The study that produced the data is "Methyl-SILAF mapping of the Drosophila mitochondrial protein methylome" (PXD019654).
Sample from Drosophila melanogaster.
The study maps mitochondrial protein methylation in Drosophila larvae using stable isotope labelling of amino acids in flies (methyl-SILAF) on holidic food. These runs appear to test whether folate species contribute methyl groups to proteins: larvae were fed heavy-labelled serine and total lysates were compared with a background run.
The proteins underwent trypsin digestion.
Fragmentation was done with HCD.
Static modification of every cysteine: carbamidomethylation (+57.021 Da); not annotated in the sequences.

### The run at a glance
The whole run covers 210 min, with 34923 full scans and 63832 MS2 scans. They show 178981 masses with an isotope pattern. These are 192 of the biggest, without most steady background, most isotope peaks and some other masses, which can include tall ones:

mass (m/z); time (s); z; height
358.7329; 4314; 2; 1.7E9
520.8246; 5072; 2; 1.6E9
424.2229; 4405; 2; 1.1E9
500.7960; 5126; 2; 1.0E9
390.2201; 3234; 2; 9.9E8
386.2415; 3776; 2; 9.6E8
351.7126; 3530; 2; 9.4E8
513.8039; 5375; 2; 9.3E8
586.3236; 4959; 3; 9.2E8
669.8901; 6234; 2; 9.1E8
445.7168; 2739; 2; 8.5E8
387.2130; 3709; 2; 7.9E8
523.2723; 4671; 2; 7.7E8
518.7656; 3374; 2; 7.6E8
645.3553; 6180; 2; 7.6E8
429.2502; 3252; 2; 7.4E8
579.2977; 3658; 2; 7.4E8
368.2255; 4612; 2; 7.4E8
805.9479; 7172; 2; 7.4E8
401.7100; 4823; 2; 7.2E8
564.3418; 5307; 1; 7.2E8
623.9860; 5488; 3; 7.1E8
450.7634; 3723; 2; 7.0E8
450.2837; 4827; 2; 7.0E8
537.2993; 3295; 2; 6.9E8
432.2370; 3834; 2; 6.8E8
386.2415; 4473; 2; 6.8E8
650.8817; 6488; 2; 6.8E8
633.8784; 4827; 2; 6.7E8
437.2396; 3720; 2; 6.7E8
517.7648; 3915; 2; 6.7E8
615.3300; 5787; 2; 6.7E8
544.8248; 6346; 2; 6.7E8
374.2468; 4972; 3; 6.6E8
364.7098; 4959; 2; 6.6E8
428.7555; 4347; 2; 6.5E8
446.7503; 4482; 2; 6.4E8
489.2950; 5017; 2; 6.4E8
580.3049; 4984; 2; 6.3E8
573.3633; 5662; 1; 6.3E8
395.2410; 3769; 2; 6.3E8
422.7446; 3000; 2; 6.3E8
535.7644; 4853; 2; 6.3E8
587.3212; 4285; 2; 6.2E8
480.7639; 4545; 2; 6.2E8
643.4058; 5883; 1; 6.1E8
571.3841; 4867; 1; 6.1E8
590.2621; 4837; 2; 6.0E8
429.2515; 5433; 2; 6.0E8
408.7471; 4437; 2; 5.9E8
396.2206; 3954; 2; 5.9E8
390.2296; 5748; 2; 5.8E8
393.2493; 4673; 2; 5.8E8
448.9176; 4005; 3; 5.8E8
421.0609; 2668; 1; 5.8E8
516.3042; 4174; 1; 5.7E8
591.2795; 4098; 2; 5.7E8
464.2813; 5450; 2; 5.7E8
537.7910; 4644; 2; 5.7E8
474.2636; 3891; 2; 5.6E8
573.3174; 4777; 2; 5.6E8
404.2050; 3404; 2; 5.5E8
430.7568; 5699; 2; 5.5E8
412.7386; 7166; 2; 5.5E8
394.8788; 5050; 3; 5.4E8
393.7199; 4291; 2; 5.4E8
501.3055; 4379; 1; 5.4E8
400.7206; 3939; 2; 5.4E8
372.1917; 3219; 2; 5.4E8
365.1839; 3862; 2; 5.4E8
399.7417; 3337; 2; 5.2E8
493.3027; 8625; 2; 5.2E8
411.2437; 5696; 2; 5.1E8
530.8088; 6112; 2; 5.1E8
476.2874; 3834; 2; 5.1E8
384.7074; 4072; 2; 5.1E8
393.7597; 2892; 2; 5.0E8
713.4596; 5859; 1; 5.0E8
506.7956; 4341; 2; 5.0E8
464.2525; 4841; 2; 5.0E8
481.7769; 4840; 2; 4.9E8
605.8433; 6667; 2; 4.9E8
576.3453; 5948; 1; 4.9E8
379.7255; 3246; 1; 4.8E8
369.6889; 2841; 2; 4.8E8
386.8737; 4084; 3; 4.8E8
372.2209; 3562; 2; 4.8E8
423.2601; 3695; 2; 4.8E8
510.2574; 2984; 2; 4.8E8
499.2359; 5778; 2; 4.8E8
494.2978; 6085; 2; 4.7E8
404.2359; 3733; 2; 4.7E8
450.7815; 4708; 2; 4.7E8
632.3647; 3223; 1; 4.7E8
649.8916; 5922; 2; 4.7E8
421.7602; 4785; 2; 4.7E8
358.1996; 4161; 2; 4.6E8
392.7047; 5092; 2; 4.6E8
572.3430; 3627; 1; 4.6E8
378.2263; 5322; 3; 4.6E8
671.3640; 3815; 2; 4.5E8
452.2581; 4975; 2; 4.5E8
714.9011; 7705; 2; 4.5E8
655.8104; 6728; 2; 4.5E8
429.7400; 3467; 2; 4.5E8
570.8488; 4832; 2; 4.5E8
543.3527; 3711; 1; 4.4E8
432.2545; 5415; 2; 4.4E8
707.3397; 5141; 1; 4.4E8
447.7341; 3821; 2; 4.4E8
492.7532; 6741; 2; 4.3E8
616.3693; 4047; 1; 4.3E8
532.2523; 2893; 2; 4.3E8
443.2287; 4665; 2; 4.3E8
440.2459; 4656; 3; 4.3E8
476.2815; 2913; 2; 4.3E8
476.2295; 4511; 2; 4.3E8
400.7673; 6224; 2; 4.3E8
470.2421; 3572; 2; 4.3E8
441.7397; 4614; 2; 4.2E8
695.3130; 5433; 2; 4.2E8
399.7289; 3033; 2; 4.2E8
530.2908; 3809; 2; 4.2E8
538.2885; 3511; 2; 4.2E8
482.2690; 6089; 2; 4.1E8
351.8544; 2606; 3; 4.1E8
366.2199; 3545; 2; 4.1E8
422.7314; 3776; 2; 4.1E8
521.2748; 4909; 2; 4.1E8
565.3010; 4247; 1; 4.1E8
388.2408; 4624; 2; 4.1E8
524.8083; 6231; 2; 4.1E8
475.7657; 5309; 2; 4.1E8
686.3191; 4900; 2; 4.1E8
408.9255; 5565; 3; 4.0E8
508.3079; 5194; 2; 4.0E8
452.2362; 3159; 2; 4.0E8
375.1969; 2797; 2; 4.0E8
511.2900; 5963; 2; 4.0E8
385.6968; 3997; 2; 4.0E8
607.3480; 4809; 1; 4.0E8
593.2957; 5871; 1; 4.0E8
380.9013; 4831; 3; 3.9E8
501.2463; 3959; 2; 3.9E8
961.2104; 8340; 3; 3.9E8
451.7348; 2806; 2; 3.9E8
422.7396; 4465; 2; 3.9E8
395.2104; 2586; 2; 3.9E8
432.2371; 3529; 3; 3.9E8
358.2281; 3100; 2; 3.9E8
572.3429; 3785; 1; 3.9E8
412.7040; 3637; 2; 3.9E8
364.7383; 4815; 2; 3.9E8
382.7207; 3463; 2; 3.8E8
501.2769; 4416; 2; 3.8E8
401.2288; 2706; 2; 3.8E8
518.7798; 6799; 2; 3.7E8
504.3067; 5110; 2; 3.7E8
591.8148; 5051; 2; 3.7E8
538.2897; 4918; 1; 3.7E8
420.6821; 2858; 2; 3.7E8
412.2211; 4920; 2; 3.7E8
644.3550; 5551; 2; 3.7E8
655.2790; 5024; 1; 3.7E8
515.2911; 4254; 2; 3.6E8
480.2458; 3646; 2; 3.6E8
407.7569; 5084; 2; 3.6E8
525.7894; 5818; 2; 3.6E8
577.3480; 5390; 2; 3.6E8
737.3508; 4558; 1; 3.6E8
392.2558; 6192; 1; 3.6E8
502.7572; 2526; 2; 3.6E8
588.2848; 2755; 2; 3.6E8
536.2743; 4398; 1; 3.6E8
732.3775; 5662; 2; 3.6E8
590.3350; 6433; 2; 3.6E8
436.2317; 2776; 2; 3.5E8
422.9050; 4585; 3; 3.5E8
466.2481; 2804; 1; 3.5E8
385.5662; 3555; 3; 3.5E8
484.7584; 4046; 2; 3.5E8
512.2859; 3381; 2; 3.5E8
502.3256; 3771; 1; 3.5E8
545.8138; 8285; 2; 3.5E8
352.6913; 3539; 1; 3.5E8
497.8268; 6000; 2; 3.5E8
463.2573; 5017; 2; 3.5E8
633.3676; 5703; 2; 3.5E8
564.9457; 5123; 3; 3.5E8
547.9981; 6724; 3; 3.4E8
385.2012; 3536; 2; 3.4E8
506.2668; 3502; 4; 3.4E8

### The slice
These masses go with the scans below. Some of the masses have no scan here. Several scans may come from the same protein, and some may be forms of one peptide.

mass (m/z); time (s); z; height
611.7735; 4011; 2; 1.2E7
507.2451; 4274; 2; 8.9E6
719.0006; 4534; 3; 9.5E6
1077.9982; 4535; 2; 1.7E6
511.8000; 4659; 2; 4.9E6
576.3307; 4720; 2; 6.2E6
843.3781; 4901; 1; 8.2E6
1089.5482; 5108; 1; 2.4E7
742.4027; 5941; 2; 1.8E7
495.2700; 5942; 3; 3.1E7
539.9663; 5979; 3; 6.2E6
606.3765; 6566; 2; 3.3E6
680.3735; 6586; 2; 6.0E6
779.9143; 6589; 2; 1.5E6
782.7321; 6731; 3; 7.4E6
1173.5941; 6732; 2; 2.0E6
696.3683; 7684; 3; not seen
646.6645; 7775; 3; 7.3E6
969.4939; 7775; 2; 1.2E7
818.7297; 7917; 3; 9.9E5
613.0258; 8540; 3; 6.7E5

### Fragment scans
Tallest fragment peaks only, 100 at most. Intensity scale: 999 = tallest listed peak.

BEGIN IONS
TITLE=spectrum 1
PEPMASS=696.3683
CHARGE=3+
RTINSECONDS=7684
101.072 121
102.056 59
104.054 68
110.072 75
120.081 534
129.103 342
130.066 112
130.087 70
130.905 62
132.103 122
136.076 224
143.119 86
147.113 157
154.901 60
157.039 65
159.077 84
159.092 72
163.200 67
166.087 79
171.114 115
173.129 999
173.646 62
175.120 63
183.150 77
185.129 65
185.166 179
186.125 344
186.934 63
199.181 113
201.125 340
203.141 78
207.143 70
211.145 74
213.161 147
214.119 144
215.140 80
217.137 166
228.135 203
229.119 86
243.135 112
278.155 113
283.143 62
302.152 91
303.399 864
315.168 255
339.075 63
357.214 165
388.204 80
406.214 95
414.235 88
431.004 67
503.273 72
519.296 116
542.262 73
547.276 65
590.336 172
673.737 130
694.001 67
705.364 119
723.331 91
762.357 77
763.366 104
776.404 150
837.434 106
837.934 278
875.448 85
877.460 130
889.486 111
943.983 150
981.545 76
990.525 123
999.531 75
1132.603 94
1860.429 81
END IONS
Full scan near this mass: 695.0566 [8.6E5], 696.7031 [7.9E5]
Best candidate: SLNVAQENVDKLADALQMK [very high, 99%]
Protein: Carnitine O-Acetyl-Transferase, isoform A (CRAT, Q9VI16)
Fragment assignments: imm Q (101.07); imm E (102.06); imm M (104.05); y1-H2O (129.10); y1-NH3 (130.09); y1 (147.11); a2 (173.13); b2 (201.13); y2 (278.16); b3 (315.17); int(DKL) (357.21); y3-H2O (388.20); y3 (406.21); b4 (414.24); y4 (519.30); y5 (590.34); y6 (705.36); y7 (776.40); y15++ (837.43); y8 (889.49); y17++ (943.98); y10 (1132.60)

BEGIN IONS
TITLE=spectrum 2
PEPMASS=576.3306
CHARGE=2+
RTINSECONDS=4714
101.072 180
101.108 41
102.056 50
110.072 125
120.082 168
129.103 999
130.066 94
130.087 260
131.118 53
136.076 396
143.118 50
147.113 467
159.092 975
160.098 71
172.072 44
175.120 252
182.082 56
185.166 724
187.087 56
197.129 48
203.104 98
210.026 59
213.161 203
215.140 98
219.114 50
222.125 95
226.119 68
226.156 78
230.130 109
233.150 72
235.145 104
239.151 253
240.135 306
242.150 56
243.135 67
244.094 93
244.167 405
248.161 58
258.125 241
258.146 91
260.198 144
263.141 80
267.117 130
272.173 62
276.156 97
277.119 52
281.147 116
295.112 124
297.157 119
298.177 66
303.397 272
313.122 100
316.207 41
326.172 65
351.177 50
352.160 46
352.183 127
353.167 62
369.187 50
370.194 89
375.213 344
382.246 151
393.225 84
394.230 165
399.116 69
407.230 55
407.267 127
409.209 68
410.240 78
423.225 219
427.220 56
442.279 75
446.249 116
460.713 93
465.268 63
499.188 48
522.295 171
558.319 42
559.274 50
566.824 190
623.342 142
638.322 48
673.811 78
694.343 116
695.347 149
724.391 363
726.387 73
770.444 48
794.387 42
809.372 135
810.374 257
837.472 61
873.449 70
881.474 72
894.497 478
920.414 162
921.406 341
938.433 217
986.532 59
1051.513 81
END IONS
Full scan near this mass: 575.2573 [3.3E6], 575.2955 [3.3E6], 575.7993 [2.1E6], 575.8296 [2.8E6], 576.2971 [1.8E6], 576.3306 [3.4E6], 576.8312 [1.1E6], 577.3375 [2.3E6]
Best candidate: QKGITSEFLK via the M+1 peak [very high, 99%]
Protein: Carnitine O-Acetyl-Transferase, isoform A (CRAT, Q9VI16)
Fragment assignments: a1 (101.07); imm K (101.11); imm E (102.06); imm F (120.08); y1-H2O (129.10); y1-NH3 (130.09); y1 (147.11); b2-H2O (239.15); b2-NH3 (240.14); y2 (260.20); b3-NH3 (297.16); y3 (407.27); b4-NH3 (410.24); prec-H2O++ (566.82); y5 (623.34); y6 (724.39); b7-H2O (726.39); y7 (837.47); b8-H2O (873.45); y8 (894.50); b9-H2O (986.53)

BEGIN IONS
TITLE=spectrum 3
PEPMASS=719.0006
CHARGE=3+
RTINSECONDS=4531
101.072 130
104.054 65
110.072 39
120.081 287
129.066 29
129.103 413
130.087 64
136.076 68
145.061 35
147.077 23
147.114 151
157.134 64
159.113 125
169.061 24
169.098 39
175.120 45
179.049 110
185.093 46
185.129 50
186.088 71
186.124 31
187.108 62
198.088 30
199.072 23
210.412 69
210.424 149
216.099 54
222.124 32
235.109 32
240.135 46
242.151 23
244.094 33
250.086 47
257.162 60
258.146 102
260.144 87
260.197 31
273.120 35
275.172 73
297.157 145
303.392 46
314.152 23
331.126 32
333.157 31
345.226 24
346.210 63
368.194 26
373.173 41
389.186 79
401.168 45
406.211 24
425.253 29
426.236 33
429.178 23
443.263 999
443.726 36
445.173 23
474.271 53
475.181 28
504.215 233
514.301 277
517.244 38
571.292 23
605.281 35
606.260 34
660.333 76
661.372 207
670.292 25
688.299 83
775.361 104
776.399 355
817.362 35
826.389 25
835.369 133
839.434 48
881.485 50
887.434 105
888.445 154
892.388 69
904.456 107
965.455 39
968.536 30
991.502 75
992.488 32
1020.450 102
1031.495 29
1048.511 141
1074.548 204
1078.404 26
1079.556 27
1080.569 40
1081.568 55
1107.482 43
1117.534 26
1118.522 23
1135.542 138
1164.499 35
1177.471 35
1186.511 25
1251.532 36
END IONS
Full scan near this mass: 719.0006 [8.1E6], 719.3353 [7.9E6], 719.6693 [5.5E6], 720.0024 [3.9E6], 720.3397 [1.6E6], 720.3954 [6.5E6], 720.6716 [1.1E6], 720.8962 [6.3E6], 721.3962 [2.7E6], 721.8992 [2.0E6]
Best candidate: MKEDPSFGQSGSQDFAPAQK [very high, 99%]
Protein: Carnitine O-Acetyl-Transferase, isoform A (CRAT, Q9VI16)
Fragment assignments: imm Q (101.07); imm M (104.05); imm F (120.08); y1-H2O (129.10); y1-NH3 (130.09); int(SG) (145.06); y1 (147.11); int(AP) (169.10); int(PS) (185.09); int(GQ) (186.09); int(QS-H2O) (198.09); int(QS) (216.10); int(SF) (235.11); int(APA) (240.14); int(QD) (244.09); y2-H2O (257.16); y2-NH3 (258.15); b2 (260.14); int(GQS) (273.12); y2 (275.17); int(PAQ) (297.16); int(SQD) (331.13); int(FGQ) (333.16); y3 (346.21); int(APAQ) (368.19); int(KED) (373.17); b3 (389.19); y4-H2O (425.25); y4-NH3 (426.24); y4 (443.26); y8-H2O++ (443.73); b4 (504.22); y5 (514.30); int(PSFGQ) (517.24); y6 (661.37); b6-H2O (670.29); b6 (688.30); y7 (776.40); b7-H2O (817.36); y16++ (826.39); b7 (835.37); y8-NH3 (887.43); b8 (892.39); y8 (904.46); b9 (1020.45); y10 (1048.51); b10 (1107.48); y11-H2O (1117.53); y11-NH3 (1118.52); y11 (1135.54); b11 (1164.50); b12 (1251.53)

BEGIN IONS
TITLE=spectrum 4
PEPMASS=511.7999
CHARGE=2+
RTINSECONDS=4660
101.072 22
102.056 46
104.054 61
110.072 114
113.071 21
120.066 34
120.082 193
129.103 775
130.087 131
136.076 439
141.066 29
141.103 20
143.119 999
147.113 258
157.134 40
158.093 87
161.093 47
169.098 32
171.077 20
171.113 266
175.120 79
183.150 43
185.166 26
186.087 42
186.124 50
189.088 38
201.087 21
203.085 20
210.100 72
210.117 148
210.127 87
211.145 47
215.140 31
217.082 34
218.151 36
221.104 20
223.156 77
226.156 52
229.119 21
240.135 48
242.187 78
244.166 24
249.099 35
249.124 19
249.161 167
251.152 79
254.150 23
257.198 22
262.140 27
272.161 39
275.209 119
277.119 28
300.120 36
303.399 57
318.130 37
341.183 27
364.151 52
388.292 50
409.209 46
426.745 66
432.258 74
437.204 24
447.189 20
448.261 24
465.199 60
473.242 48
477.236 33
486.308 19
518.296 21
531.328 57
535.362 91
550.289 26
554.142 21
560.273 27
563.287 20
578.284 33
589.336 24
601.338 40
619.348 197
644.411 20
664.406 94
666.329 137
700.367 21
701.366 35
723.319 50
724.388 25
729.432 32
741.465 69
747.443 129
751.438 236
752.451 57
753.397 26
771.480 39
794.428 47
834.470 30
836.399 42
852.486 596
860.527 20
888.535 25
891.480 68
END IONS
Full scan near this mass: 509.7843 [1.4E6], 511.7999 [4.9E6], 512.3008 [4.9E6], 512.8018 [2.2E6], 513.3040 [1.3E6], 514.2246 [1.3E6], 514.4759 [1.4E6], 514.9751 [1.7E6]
Best candidate: GITSEFLKK [very high, 99%]
Protein: Carnitine O-Acetyl-Transferase, isoform A (CRAT, Q9VI16)
Fragment assignments: imm E (102.06); imm F (120.08); y1-H2O (129.10); y1-NH3 (130.09); a2 (143.12); y1 (147.11); b2 (171.11); a3 (244.17); b3-H2O (254.15); y2-H2O (257.20); b3 (272.16); y2 (275.21); int(TSE-H2O) (300.12); int(TSE) (318.13); b4-H2O (341.18); int(SEF) (364.15); y3 (388.29); y7++ (426.75); int(TSEF) (465.20); int(SEFL) (477.24); int(EFLK) (518.30); y4 (535.36); y5 (664.41); y6 (751.44); y7-H2O (834.47); y7 (852.49)

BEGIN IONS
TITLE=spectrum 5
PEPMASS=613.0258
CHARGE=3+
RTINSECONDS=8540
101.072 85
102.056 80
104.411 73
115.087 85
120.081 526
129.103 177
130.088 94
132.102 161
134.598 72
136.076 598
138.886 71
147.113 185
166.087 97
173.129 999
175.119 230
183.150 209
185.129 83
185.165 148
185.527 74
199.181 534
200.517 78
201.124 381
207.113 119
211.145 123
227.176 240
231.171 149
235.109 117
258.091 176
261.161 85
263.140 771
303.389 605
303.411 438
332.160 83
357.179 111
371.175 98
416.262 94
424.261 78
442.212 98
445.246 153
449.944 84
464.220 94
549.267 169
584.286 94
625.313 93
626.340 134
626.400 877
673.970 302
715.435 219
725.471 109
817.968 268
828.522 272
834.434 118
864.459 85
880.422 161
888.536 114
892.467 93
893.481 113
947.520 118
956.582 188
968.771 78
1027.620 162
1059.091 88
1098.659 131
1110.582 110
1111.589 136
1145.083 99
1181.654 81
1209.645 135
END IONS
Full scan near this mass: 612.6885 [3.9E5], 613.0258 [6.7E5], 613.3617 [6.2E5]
Best candidate: LIAAPCLAAQLENIVLK [very high, 99%]
Protein: Carnitine O-Acetyl-Transferase, isoform A (CRAT, Q9VI16)
Fragment assignments: imm Q (101.07); imm E (102.06); y1-H2O (129.10); y1-NH3 (130.09); y1 (147.11); a2 (199.18); b2 (227.18); b6 (626.34); y6 (715.44); y7 (828.52); y8 (956.58); y9 (1027.62); y10 (1098.66)

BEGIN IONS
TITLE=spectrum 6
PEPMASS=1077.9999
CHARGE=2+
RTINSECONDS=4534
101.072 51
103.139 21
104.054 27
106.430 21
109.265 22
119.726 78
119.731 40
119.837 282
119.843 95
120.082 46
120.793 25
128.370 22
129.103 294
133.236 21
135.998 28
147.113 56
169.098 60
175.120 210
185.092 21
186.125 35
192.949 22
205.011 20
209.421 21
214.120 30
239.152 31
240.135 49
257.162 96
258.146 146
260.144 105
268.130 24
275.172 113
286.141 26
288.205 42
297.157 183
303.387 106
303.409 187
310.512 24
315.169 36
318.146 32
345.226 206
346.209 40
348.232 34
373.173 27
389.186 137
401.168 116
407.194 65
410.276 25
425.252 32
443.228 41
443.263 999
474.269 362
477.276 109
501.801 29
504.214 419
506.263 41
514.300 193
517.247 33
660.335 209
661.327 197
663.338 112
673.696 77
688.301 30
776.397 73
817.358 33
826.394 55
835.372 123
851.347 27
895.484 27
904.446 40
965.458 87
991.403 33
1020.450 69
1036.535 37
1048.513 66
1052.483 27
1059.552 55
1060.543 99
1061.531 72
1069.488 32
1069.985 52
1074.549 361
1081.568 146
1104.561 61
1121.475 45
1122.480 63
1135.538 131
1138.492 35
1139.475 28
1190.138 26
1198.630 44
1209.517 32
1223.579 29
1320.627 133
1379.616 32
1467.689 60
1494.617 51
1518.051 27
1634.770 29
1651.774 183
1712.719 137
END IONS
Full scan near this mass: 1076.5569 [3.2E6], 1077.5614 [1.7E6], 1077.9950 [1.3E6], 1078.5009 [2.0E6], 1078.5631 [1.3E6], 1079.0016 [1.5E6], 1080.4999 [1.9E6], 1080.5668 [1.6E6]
The same neutral mass as scan 3, at another charge and at about the same time. Recurring here: that scan's y3, y4, y5, y7, y8, y10, y11 and y16++.
Best candidate: MKEDPSFGQSGSQDFAPAQK [very high, 99%]
Protein: Carnitine O-Acetyl-Transferase, isoform A (CRAT, Q9VI16)
Fragment assignments: imm Q (101.07); imm M (104.05); imm F (120.08); y1-H2O (129.10); y1 (147.11); int(APA) (240.14); y2-H2O (257.16); y2-NH3 (258.15); b2 (260.14); y2 (275.17); int(PAQ) (297.16); y3 (346.21); int(KED) (373.17); b3 (389.19); y4-H2O (425.25); y4 (443.26); b4 (504.21); y5 (514.30); b6 (688.30); y7 (776.40); b7-H2O (817.36); y16++ (826.39); b7 (835.37); y8 (904.45); b9 (1020.45); y10 (1048.51); prec-NH3++ (1069.49); prec-NH3++ iso1 (1069.99); y11 (1135.54); y13 (1320.63); y14 (1467.69); b14 (1494.62); y16 (1651.77); b16 (1712.72)

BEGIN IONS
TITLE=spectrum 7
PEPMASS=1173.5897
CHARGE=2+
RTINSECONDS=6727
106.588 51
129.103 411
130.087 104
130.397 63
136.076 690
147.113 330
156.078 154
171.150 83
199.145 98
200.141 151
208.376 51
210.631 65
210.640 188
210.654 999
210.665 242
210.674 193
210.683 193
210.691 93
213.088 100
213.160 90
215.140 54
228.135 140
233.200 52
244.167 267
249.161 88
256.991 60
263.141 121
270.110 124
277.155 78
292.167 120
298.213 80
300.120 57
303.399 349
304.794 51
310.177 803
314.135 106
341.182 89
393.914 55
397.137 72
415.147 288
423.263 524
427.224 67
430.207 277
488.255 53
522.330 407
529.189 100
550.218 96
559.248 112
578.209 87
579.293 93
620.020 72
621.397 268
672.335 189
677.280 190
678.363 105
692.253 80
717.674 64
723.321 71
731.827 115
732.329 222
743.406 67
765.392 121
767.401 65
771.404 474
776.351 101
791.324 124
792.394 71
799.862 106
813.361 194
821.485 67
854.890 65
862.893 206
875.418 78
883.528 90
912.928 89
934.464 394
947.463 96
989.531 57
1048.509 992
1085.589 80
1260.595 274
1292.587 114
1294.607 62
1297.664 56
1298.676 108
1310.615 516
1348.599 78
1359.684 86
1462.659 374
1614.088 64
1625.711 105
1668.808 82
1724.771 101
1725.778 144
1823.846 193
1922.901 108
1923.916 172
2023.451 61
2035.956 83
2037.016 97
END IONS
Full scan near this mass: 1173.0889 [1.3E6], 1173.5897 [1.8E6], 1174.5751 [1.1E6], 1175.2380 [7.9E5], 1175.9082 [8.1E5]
Best candidate: RGTDEIVYNPDSDYVVVIYK via the M+1 peak [very high, 99%]
Protein: Carnitine O-Acetyl-Transferase, isoform A (CRAT, Q9VI16)
Fragment assignments: y1-H2O (129.10); y1-NH3 (130.09); imm Y (136.08); y1 (147.11); int(VV-CO) (171.15); int(VV) (199.15); int(PD) (213.09); int(IV) (213.16); int(IY-CO) (249.16); int(VY) (263.14); int(IY) (277.16); y2-H2O (292.17); int(VVV) (298.21); int(PDS) (300.12); y2 (310.18); int(PDSD) (415.15); y3 (423.26); b4 (430.21); y4 (522.33); b5 (559.25); int(PDSDY) (578.21); y5 (621.40); b6 (672.34); int(PDSDYV) (677.28); b13-NH3++ (723.32); b13++ (731.83); b13++ iso1 (732.33); a7 (743.41); b7 (771.40); b14++ (813.36); b15++ (862.89); y7 (883.53); b8 (934.46); b9 (1048.51); y9 (1085.59); b11 (1260.60); y11 (1297.66); y11 iso1 (1298.68); b13 (1462.66); b14 (1625.71); b15 (1724.77); b15 iso1 (1725.78); b16 (1823.85); b17 (1922.90); b17 iso1 (1923.92)

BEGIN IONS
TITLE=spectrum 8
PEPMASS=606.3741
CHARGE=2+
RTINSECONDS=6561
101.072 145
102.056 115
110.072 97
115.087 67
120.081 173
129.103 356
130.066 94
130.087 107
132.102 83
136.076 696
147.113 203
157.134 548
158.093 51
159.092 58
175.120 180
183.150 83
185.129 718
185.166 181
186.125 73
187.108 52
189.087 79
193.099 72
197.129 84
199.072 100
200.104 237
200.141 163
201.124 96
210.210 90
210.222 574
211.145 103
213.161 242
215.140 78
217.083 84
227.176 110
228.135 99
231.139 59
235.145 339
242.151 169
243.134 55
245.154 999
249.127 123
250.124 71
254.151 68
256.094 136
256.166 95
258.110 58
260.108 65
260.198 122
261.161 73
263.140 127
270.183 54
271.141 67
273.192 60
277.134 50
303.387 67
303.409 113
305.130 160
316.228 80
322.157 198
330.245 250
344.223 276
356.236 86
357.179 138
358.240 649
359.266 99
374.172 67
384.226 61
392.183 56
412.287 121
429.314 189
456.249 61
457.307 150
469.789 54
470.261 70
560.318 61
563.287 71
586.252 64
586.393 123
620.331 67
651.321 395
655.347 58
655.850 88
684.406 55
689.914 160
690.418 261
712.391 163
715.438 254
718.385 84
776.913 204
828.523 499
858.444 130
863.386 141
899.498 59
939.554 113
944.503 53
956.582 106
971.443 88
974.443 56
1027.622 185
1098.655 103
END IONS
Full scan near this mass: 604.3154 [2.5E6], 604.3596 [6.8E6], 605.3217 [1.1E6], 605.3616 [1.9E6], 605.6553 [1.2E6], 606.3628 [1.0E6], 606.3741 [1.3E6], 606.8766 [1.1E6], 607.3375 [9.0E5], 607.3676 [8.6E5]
Relative to scan 5, the neutral mass is about 625.32 Da lighter. Shared peaks include that scan's y1, y6, y7, y8, y9 and y10.
Best candidate: LAAQLENIVLK [very high, 99%]
Protein: Carnitine O-Acetyl-Transferase, isoform A (CRAT, Q9VI16)
Fragment assignments: imm Q (101.07); imm E (102.06); y1-H2O (129.10); y1-NH3 (130.09); y1 (147.11); a2 (157.13); b2 (185.13); b3 (256.17); y2 (260.20); int(AAQ) (271.14); int(LEN) (357.18); y3 (359.27); b4 (384.23); int(ENIV) (456.25); y8-H2O++ (469.79); int(LENI) (470.26); y5 (586.39); y6 (715.44); y7 (828.52); y8-NH3 (939.55); y8 (956.58); y9 (1027.62); y10 (1098.66)

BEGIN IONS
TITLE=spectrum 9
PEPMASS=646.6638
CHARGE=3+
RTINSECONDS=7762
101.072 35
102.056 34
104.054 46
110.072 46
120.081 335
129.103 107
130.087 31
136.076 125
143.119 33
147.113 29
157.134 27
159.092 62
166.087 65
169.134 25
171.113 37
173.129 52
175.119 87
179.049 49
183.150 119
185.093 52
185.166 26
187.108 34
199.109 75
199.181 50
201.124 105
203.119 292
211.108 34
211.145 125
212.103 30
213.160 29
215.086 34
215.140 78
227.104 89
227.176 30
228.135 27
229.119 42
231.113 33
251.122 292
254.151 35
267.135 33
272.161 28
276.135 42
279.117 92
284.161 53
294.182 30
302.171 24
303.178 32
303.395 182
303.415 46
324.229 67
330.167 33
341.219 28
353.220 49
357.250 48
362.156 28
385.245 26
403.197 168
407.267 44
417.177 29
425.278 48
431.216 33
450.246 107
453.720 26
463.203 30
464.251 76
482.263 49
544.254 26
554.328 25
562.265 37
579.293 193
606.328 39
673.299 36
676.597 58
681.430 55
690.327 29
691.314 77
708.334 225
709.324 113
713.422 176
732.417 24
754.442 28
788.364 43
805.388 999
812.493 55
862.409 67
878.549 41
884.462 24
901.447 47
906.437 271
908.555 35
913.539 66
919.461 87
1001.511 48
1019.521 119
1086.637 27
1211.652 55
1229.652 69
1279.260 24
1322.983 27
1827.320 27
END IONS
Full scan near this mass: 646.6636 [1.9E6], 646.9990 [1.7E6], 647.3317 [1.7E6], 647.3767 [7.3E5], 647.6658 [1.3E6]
Best candidate: FMTTVEPLLTPEEFQR [very high, 99%]
Protein: Carnitine O-Acetyl-Transferase, isoform A (CRAT, Q9VI16)
Fragment assignments: imm Q (101.07); imm E (102.06); imm M (104.05); imm F (120.08); int(TP-CO) (171.11); int(TV-CO) (173.13); y1 (175.12); int(PL-CO) (183.15); int(TP) (199.11); int(LL-CO) (199.18); int(TV) (201.12); int(VE-H2O) (211.11); int(PL) (211.15); int(LT) (215.14); int(EP) (227.10); int(LL) (227.18); int(VE) (229.12); a2 (251.12); int(FQ) (276.14); b2 (279.12); int(TTV-H2O) (284.16); int(TTV) (302.17); y2 (303.18); int(PLL) (324.23); int(TVE) (330.17); b3-H2O (362.16); y6++ (403.20); int(PLLT) (425.28); int(TTVE) (431.22); y3 (450.25); y7++ (453.72); b4-H2O (463.20); b5-H2O (562.27); y4 (579.29); y10-H2O++ (606.33); y5-H2O (690.33); b6-H2O (691.31); y5 (708.33); b6 (709.32); b7-H2O (788.36); y6 (805.39); b8-H2O (901.45); y7 (906.44); b8 (919.46); y8-H2O (1001.51); y8 (1019.52); y10-H2O (1211.65); y10 (1229.65)

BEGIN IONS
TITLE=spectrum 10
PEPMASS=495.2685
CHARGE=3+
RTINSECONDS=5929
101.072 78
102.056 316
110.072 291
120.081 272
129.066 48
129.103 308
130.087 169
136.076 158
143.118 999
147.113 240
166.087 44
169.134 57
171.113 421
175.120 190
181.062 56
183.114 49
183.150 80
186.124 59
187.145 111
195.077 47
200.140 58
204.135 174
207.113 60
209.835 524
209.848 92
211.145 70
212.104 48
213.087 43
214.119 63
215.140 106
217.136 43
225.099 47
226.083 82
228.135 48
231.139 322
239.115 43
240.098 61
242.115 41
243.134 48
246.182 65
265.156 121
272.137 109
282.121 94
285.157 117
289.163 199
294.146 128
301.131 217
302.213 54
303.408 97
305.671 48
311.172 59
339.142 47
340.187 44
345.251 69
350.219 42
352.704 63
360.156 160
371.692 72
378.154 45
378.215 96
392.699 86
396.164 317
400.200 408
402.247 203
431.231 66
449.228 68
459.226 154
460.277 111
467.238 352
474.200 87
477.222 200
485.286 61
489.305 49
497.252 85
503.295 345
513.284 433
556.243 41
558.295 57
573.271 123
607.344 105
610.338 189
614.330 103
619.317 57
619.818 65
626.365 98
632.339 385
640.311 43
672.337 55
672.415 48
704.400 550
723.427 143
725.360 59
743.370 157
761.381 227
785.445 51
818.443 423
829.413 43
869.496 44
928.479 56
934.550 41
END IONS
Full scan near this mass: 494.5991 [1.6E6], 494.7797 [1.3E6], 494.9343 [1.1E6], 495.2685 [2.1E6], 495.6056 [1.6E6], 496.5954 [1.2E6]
Best candidate: YHVLPLEETLNR [very high, 99%]
Protein: Carnitine O-Acetyl-Transferase, isoform A (CRAT, Q9VI16)
Fragment assignments: imm E (102.06); imm H (110.07); imm Y (136.08); y1 (175.12); y2-NH3 (272.14); y2 (289.16); b2 (301.13); b5++ (305.67); int(PLE) (340.19); int(HVL) (350.22); b3 (400.20); y3 (402.25); y4-H2O (485.29); y4 (503.30); b4 (513.28); b5 (610.34); y5-H2O (614.33); y5 (632.34); b6 (723.43); y6-H2O (743.37); y6 (761.38)

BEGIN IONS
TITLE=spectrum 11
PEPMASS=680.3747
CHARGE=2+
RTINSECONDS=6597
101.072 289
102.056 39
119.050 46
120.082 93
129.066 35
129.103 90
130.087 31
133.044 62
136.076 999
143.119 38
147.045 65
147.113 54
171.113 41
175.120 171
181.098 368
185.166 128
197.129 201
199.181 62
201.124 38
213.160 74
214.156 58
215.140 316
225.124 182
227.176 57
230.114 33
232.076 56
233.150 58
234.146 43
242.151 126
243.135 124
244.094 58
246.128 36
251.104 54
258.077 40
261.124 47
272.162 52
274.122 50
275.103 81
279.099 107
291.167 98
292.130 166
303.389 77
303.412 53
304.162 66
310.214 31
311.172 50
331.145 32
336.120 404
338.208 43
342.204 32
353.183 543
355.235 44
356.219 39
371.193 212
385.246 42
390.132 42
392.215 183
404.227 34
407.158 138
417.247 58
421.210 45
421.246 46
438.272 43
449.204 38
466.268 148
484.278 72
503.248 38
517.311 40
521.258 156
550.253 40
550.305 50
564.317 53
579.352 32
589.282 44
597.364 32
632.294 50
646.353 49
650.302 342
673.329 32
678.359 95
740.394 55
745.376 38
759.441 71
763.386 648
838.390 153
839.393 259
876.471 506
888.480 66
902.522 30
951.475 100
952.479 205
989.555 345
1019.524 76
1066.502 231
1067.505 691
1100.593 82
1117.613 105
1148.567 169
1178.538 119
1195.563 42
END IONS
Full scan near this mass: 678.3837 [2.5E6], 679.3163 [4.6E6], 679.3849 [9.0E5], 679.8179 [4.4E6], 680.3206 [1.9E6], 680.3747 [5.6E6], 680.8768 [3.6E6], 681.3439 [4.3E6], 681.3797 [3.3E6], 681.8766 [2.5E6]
Best candidate: ELQLLLEETGSK [very high, 99%]
Protein: Carnitine O-Acetyl-Transferase, isoform A (CRAT, Q9VI16)
Fragment assignments: imm Q (101.07); a1 (102.06); y1-H2O (129.10); y1-NH3 (130.09); y1 (147.11); a2 (215.14); b2-H2O (225.12); y2 (234.15); b2 (243.14); y3 (291.17); int(LLE-H2O) (338.21); b3-H2O (353.18); int(LQL) (355.24); int(LLE) (356.22); b3 (371.19); y4 (392.22); b4-H2O (466.27); b4 (484.28); y5-H2O (503.25); y5 (521.26); y10-H2O++ (550.31); b5-H2O (579.35); b5 (597.36); y6-H2O (632.29); y6 (650.30); y7-H2O (745.38); y7 (763.39); y8 (876.47); y9 (989.56); y10-NH3 (1100.59); y10 (1117.61)
Further peaks fit a co-eluting peptide: YQDLCNFLER/2 at m/z 679.32, with y1 (175.12); b2 (292.13); y2 (304.16); b3 (407.16); y3 (417.25); y4 (564.32); y5 (678.36); y6 (838.39); y7 (951.48); y8 (1066.50)

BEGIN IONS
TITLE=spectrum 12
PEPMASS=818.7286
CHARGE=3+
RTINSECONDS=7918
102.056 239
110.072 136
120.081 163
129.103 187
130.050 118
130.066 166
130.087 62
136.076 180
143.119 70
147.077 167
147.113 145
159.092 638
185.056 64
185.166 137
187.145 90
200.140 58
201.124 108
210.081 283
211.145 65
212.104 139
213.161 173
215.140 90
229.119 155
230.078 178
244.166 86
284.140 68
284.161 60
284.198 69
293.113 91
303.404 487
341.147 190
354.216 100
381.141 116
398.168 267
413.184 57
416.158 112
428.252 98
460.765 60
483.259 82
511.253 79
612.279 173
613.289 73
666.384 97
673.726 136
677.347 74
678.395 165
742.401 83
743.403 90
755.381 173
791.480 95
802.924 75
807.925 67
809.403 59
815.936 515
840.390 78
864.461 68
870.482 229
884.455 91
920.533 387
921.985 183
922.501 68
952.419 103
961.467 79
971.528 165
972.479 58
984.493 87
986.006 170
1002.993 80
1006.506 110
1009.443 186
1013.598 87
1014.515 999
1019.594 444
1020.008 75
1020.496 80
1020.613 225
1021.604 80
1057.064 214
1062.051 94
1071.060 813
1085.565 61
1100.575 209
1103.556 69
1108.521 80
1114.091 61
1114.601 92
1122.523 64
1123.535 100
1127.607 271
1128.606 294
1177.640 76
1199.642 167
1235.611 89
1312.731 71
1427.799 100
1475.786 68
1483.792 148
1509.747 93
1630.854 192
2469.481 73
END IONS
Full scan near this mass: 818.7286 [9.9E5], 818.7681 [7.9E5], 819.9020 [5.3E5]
Best candidate: DNWAEAYEYLVETPGNRDALK [very high, 98%]
Protein: Carnitine O-Acetyl-Transferase, isoform A (CRAT, Q9VI16)
Fragment assignments: imm E (102.06); y1-H2O (129.10); y1-NH3 (130.09); imm Y (136.08); y1 (147.11); imm W (159.09); b2 (230.08); b3 (416.16); y4-H2O (428.25); y14++ (802.92); y8 (870.48); y15++ (884.46); y9 (971.53); y17++ (984.49); y18++ (1020.01); y10 (1100.58); y11 (1199.64); y12 (1312.73); y13 (1475.79)

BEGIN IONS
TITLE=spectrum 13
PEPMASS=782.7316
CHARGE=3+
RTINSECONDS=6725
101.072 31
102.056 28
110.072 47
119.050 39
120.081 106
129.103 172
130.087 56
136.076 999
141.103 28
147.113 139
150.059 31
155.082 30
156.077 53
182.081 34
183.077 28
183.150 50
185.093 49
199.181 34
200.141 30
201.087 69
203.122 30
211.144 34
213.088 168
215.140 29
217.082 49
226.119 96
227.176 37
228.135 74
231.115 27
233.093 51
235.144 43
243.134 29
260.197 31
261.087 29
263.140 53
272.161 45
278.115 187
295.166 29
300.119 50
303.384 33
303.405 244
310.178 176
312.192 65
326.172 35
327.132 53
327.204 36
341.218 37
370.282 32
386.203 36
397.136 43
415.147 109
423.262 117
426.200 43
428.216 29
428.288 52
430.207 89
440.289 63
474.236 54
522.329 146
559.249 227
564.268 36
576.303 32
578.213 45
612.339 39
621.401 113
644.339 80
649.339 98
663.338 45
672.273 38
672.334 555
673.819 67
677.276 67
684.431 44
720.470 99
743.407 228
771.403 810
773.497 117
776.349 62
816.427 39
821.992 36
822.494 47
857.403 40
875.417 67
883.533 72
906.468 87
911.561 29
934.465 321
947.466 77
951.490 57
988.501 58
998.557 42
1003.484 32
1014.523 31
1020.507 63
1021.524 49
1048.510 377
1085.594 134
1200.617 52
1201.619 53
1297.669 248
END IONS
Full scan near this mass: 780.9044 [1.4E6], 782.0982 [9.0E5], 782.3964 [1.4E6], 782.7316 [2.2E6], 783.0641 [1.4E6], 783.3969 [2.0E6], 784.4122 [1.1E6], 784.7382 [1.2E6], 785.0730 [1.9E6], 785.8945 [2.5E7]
Best candidate: RGTDEIVYNPDSDYVVVIYK via the M+1 peak [very high, 99%]
Protein: Carnitine O-Acetyl-Transferase, isoform A (CRAT, Q9VI16)
Fragment assignments: imm E (102.06); y1-H2O (129.10); y1-NH3 (130.09); imm Y (136.08); y1 (147.11); int(PD-CO) (185.09); int(PD) (213.09); int(EI-CO) (215.14); int(TD) (217.08); int(VY-CO) (235.14); int(EI) (243.13); int(VY) (263.14); int(YN) (278.12); int(PDS) (300.12); y2 (310.18); int(NPD) (327.13); b7++ (386.20); int(PDSD) (415.15); y3 (423.26); b4 (430.21); int(VYNP) (474.24); y4 (522.33); b5 (559.25); int(PDSDY) (578.21); y5 (621.40); a6 (644.34); y11++ (649.34); b6 (672.33); int(PDSDYV) (677.28); y6 (720.47); a7 (743.41); b7 (771.40); y7 (883.53); a8 (906.47); b8 (934.47); y8 (998.56); b9 (1048.51); y9 (1085.59); y10 (1200.62); y10 iso1 (1201.62); y11 (1297.67)

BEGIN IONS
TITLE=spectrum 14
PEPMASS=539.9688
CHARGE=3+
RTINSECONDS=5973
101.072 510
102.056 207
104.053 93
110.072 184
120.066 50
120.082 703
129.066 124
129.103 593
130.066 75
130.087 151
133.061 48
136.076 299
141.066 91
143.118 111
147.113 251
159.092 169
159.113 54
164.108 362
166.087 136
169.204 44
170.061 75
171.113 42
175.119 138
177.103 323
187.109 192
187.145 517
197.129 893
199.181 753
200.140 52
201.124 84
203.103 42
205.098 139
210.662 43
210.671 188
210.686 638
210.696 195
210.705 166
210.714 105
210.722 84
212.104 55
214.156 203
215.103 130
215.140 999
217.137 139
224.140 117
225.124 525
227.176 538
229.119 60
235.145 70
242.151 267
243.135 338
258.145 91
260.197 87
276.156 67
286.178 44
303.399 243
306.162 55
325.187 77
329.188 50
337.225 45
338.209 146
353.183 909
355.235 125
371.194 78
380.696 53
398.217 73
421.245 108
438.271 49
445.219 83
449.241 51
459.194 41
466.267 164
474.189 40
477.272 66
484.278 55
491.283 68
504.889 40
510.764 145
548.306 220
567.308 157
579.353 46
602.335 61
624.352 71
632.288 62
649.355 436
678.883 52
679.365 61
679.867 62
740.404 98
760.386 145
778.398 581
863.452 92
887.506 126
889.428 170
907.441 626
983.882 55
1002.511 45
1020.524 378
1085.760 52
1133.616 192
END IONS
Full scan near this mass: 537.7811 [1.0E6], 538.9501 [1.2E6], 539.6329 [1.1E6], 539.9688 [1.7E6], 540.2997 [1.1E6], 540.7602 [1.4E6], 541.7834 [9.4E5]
Best candidate: ELQLLLEETGSKEK via the M+1 peak [very high, 99%]
Protein: Carnitine O-Acetyl-Transferase, isoform A (CRAT, Q9VI16)
Fragment assignments: imm Q (101.07); a1 (102.06); y1-H2O (129.10); y1-NH3 (130.09); y1 (147.11); a2 (215.14); b2-H2O (225.12); b2 (243.14); y2-H2O (258.15); y2 (276.16); b3-H2O (353.18); int(LQL) (355.24); b3 (371.19); y7-H2O++ (380.70); y8-H2O++ (445.22); b4-H2O (466.27); b4 (484.28); y4 (491.28); y9++ (510.76); y5 (548.31); y10++ (567.31); b5-H2O (579.35); y6 (649.36); y12-NH3++ (679.37); y12-NH3++ iso1 (679.87); y7-H2O (760.39); y7 (778.40); y8-H2O (889.43); y8 (907.44); y9-H2O (1002.51); y9 (1020.52); y10 (1133.62)

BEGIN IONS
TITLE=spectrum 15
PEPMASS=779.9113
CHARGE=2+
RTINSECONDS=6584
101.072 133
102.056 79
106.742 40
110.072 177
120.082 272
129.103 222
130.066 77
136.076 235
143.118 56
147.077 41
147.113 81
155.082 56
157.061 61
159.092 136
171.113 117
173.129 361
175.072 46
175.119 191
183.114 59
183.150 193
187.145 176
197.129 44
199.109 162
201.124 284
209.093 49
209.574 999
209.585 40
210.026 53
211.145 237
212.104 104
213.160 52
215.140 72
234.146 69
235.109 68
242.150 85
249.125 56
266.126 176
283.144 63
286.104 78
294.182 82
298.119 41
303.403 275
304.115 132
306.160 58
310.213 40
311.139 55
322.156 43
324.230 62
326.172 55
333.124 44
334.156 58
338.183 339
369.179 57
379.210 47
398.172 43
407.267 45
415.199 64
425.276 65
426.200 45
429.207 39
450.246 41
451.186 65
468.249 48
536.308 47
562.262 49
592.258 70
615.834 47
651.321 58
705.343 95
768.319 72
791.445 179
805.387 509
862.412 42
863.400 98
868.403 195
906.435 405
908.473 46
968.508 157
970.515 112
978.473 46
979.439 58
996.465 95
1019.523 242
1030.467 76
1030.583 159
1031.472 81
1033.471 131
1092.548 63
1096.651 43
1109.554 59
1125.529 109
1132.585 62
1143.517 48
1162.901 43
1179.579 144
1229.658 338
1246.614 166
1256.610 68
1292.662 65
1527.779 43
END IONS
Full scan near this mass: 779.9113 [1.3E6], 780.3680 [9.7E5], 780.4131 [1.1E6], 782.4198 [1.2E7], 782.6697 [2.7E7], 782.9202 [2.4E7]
Compared with scan 9, the neutral mass is about 379.16 Da lighter. Shared peaks include scan 9's y1, y3, y6, y7, y8 and y10.
Best candidate: TVEPLLTPEEFQR [very high, 99%]
Protein: Carnitine O-Acetyl-Transferase, isoform A (CRAT, Q9VI16)
Fragment assignments: imm Q (101.07); imm E (102.06); imm F (120.08); a2 (173.13); y1 (175.12); b2-H2O (183.11); b2 (201.12); int(PLL) (324.23); int(VEP) (326.17); int(PLLT) (425.28); y3 (450.25); y4-NH3 (562.26); y6 (805.39); y7 (906.44); y8 (1019.52); y10 (1229.66)

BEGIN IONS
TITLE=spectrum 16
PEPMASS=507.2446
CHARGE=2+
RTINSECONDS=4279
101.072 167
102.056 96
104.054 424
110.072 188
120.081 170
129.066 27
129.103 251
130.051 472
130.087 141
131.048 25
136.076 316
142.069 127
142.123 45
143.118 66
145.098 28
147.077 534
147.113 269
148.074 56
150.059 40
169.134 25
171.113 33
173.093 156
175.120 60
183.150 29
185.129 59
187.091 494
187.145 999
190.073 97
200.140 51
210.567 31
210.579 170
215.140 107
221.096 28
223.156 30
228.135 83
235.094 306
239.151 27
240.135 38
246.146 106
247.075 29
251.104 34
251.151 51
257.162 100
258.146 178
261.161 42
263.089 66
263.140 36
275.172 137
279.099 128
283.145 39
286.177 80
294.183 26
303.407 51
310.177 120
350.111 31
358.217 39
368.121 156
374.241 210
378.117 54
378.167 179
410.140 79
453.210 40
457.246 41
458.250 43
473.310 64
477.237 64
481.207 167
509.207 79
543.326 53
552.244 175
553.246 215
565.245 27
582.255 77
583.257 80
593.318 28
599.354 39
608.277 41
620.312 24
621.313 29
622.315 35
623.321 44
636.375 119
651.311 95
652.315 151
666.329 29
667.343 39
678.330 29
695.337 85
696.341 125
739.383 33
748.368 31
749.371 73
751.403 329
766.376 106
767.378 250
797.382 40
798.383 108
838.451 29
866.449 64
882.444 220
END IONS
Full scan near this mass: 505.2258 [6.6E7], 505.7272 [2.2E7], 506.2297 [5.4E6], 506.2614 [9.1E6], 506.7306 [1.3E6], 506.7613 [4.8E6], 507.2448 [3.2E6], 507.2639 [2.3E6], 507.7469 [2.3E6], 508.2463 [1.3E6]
Best candidate: MMDYVVQK [very high, 99%]
Protein: Carnitine O-Acetyl-Transferase, isoform A (CRAT, Q9VI16)
Fragment assignments: imm Q (101.07); imm M (104.05); y1-H2O (129.10); y1-NH3 (130.09); imm Y (136.08); y1 (147.11); a2 (235.09); y2-H2O (257.16); y2-NH3 (258.15); b2 (263.09); y2 (275.17); y5-NH3++ (310.18); y3 (374.24); b3 (378.12); int(DYV) (378.17); int(MDY) (410.14); y4 (473.31); int(DYVV) (477.24); int(MDYV) (509.21); y5 (636.38); y6 (751.40); y7 (882.44)

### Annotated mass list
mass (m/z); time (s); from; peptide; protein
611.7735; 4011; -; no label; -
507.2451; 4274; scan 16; MMDYVVQK; CRAT
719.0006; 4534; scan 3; MKEDPSFGQSGSQDFAPAQK; CRAT
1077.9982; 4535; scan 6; MKEDPSFGQSGSQDFAPAQK; CRAT
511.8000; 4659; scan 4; GITSEFLKK; CRAT
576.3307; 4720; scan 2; QKGITSEFLK via the M+1 peak; CRAT
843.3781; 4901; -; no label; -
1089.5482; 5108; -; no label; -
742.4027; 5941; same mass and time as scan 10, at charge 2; YHVLPLEETLNR; CRAT
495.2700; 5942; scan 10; YHVLPLEETLNR; CRAT
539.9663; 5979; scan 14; ELQLLLEETGSKEK via the M+1 peak; CRAT
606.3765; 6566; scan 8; LAAQLENIVLK; CRAT
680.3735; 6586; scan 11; ELQLLLEETGSK; CRAT
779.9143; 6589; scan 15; TVEPLLTPEEFQR; CRAT
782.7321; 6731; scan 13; RGTDEIVYNPDSDYVVVIYK via the M+1 peak; CRAT
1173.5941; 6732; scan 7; RGTDEIVYNPDSDYVVVIYK via the M+1 peak; CRAT
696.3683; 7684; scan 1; SLNVAQENVDKLADALQMK; CRAT
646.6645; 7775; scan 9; FMTTVEPLLTPEEFQR; CRAT
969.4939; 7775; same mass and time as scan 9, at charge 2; FMTTVEPLLTPEEFQR; CRAT
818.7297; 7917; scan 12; DNWAEAYEYLVETPGNRDALK; CRAT
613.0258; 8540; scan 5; LIAAPCLAAQLENIVLK; CRAT

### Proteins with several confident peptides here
- Scans 1, 2, 3, 4, 5, 6, 7, 8, 9, 10, 11, 12, 13, 14, 15 and 16: 14 peptides of Carnitine O-Acetyl-Transferase, isoform A (CRAT, Q9VI16). These scans cover residues 77-115, 119-132, 222-241, 256-272, 289-309, 385-412 and 425-443 of its 662 residues.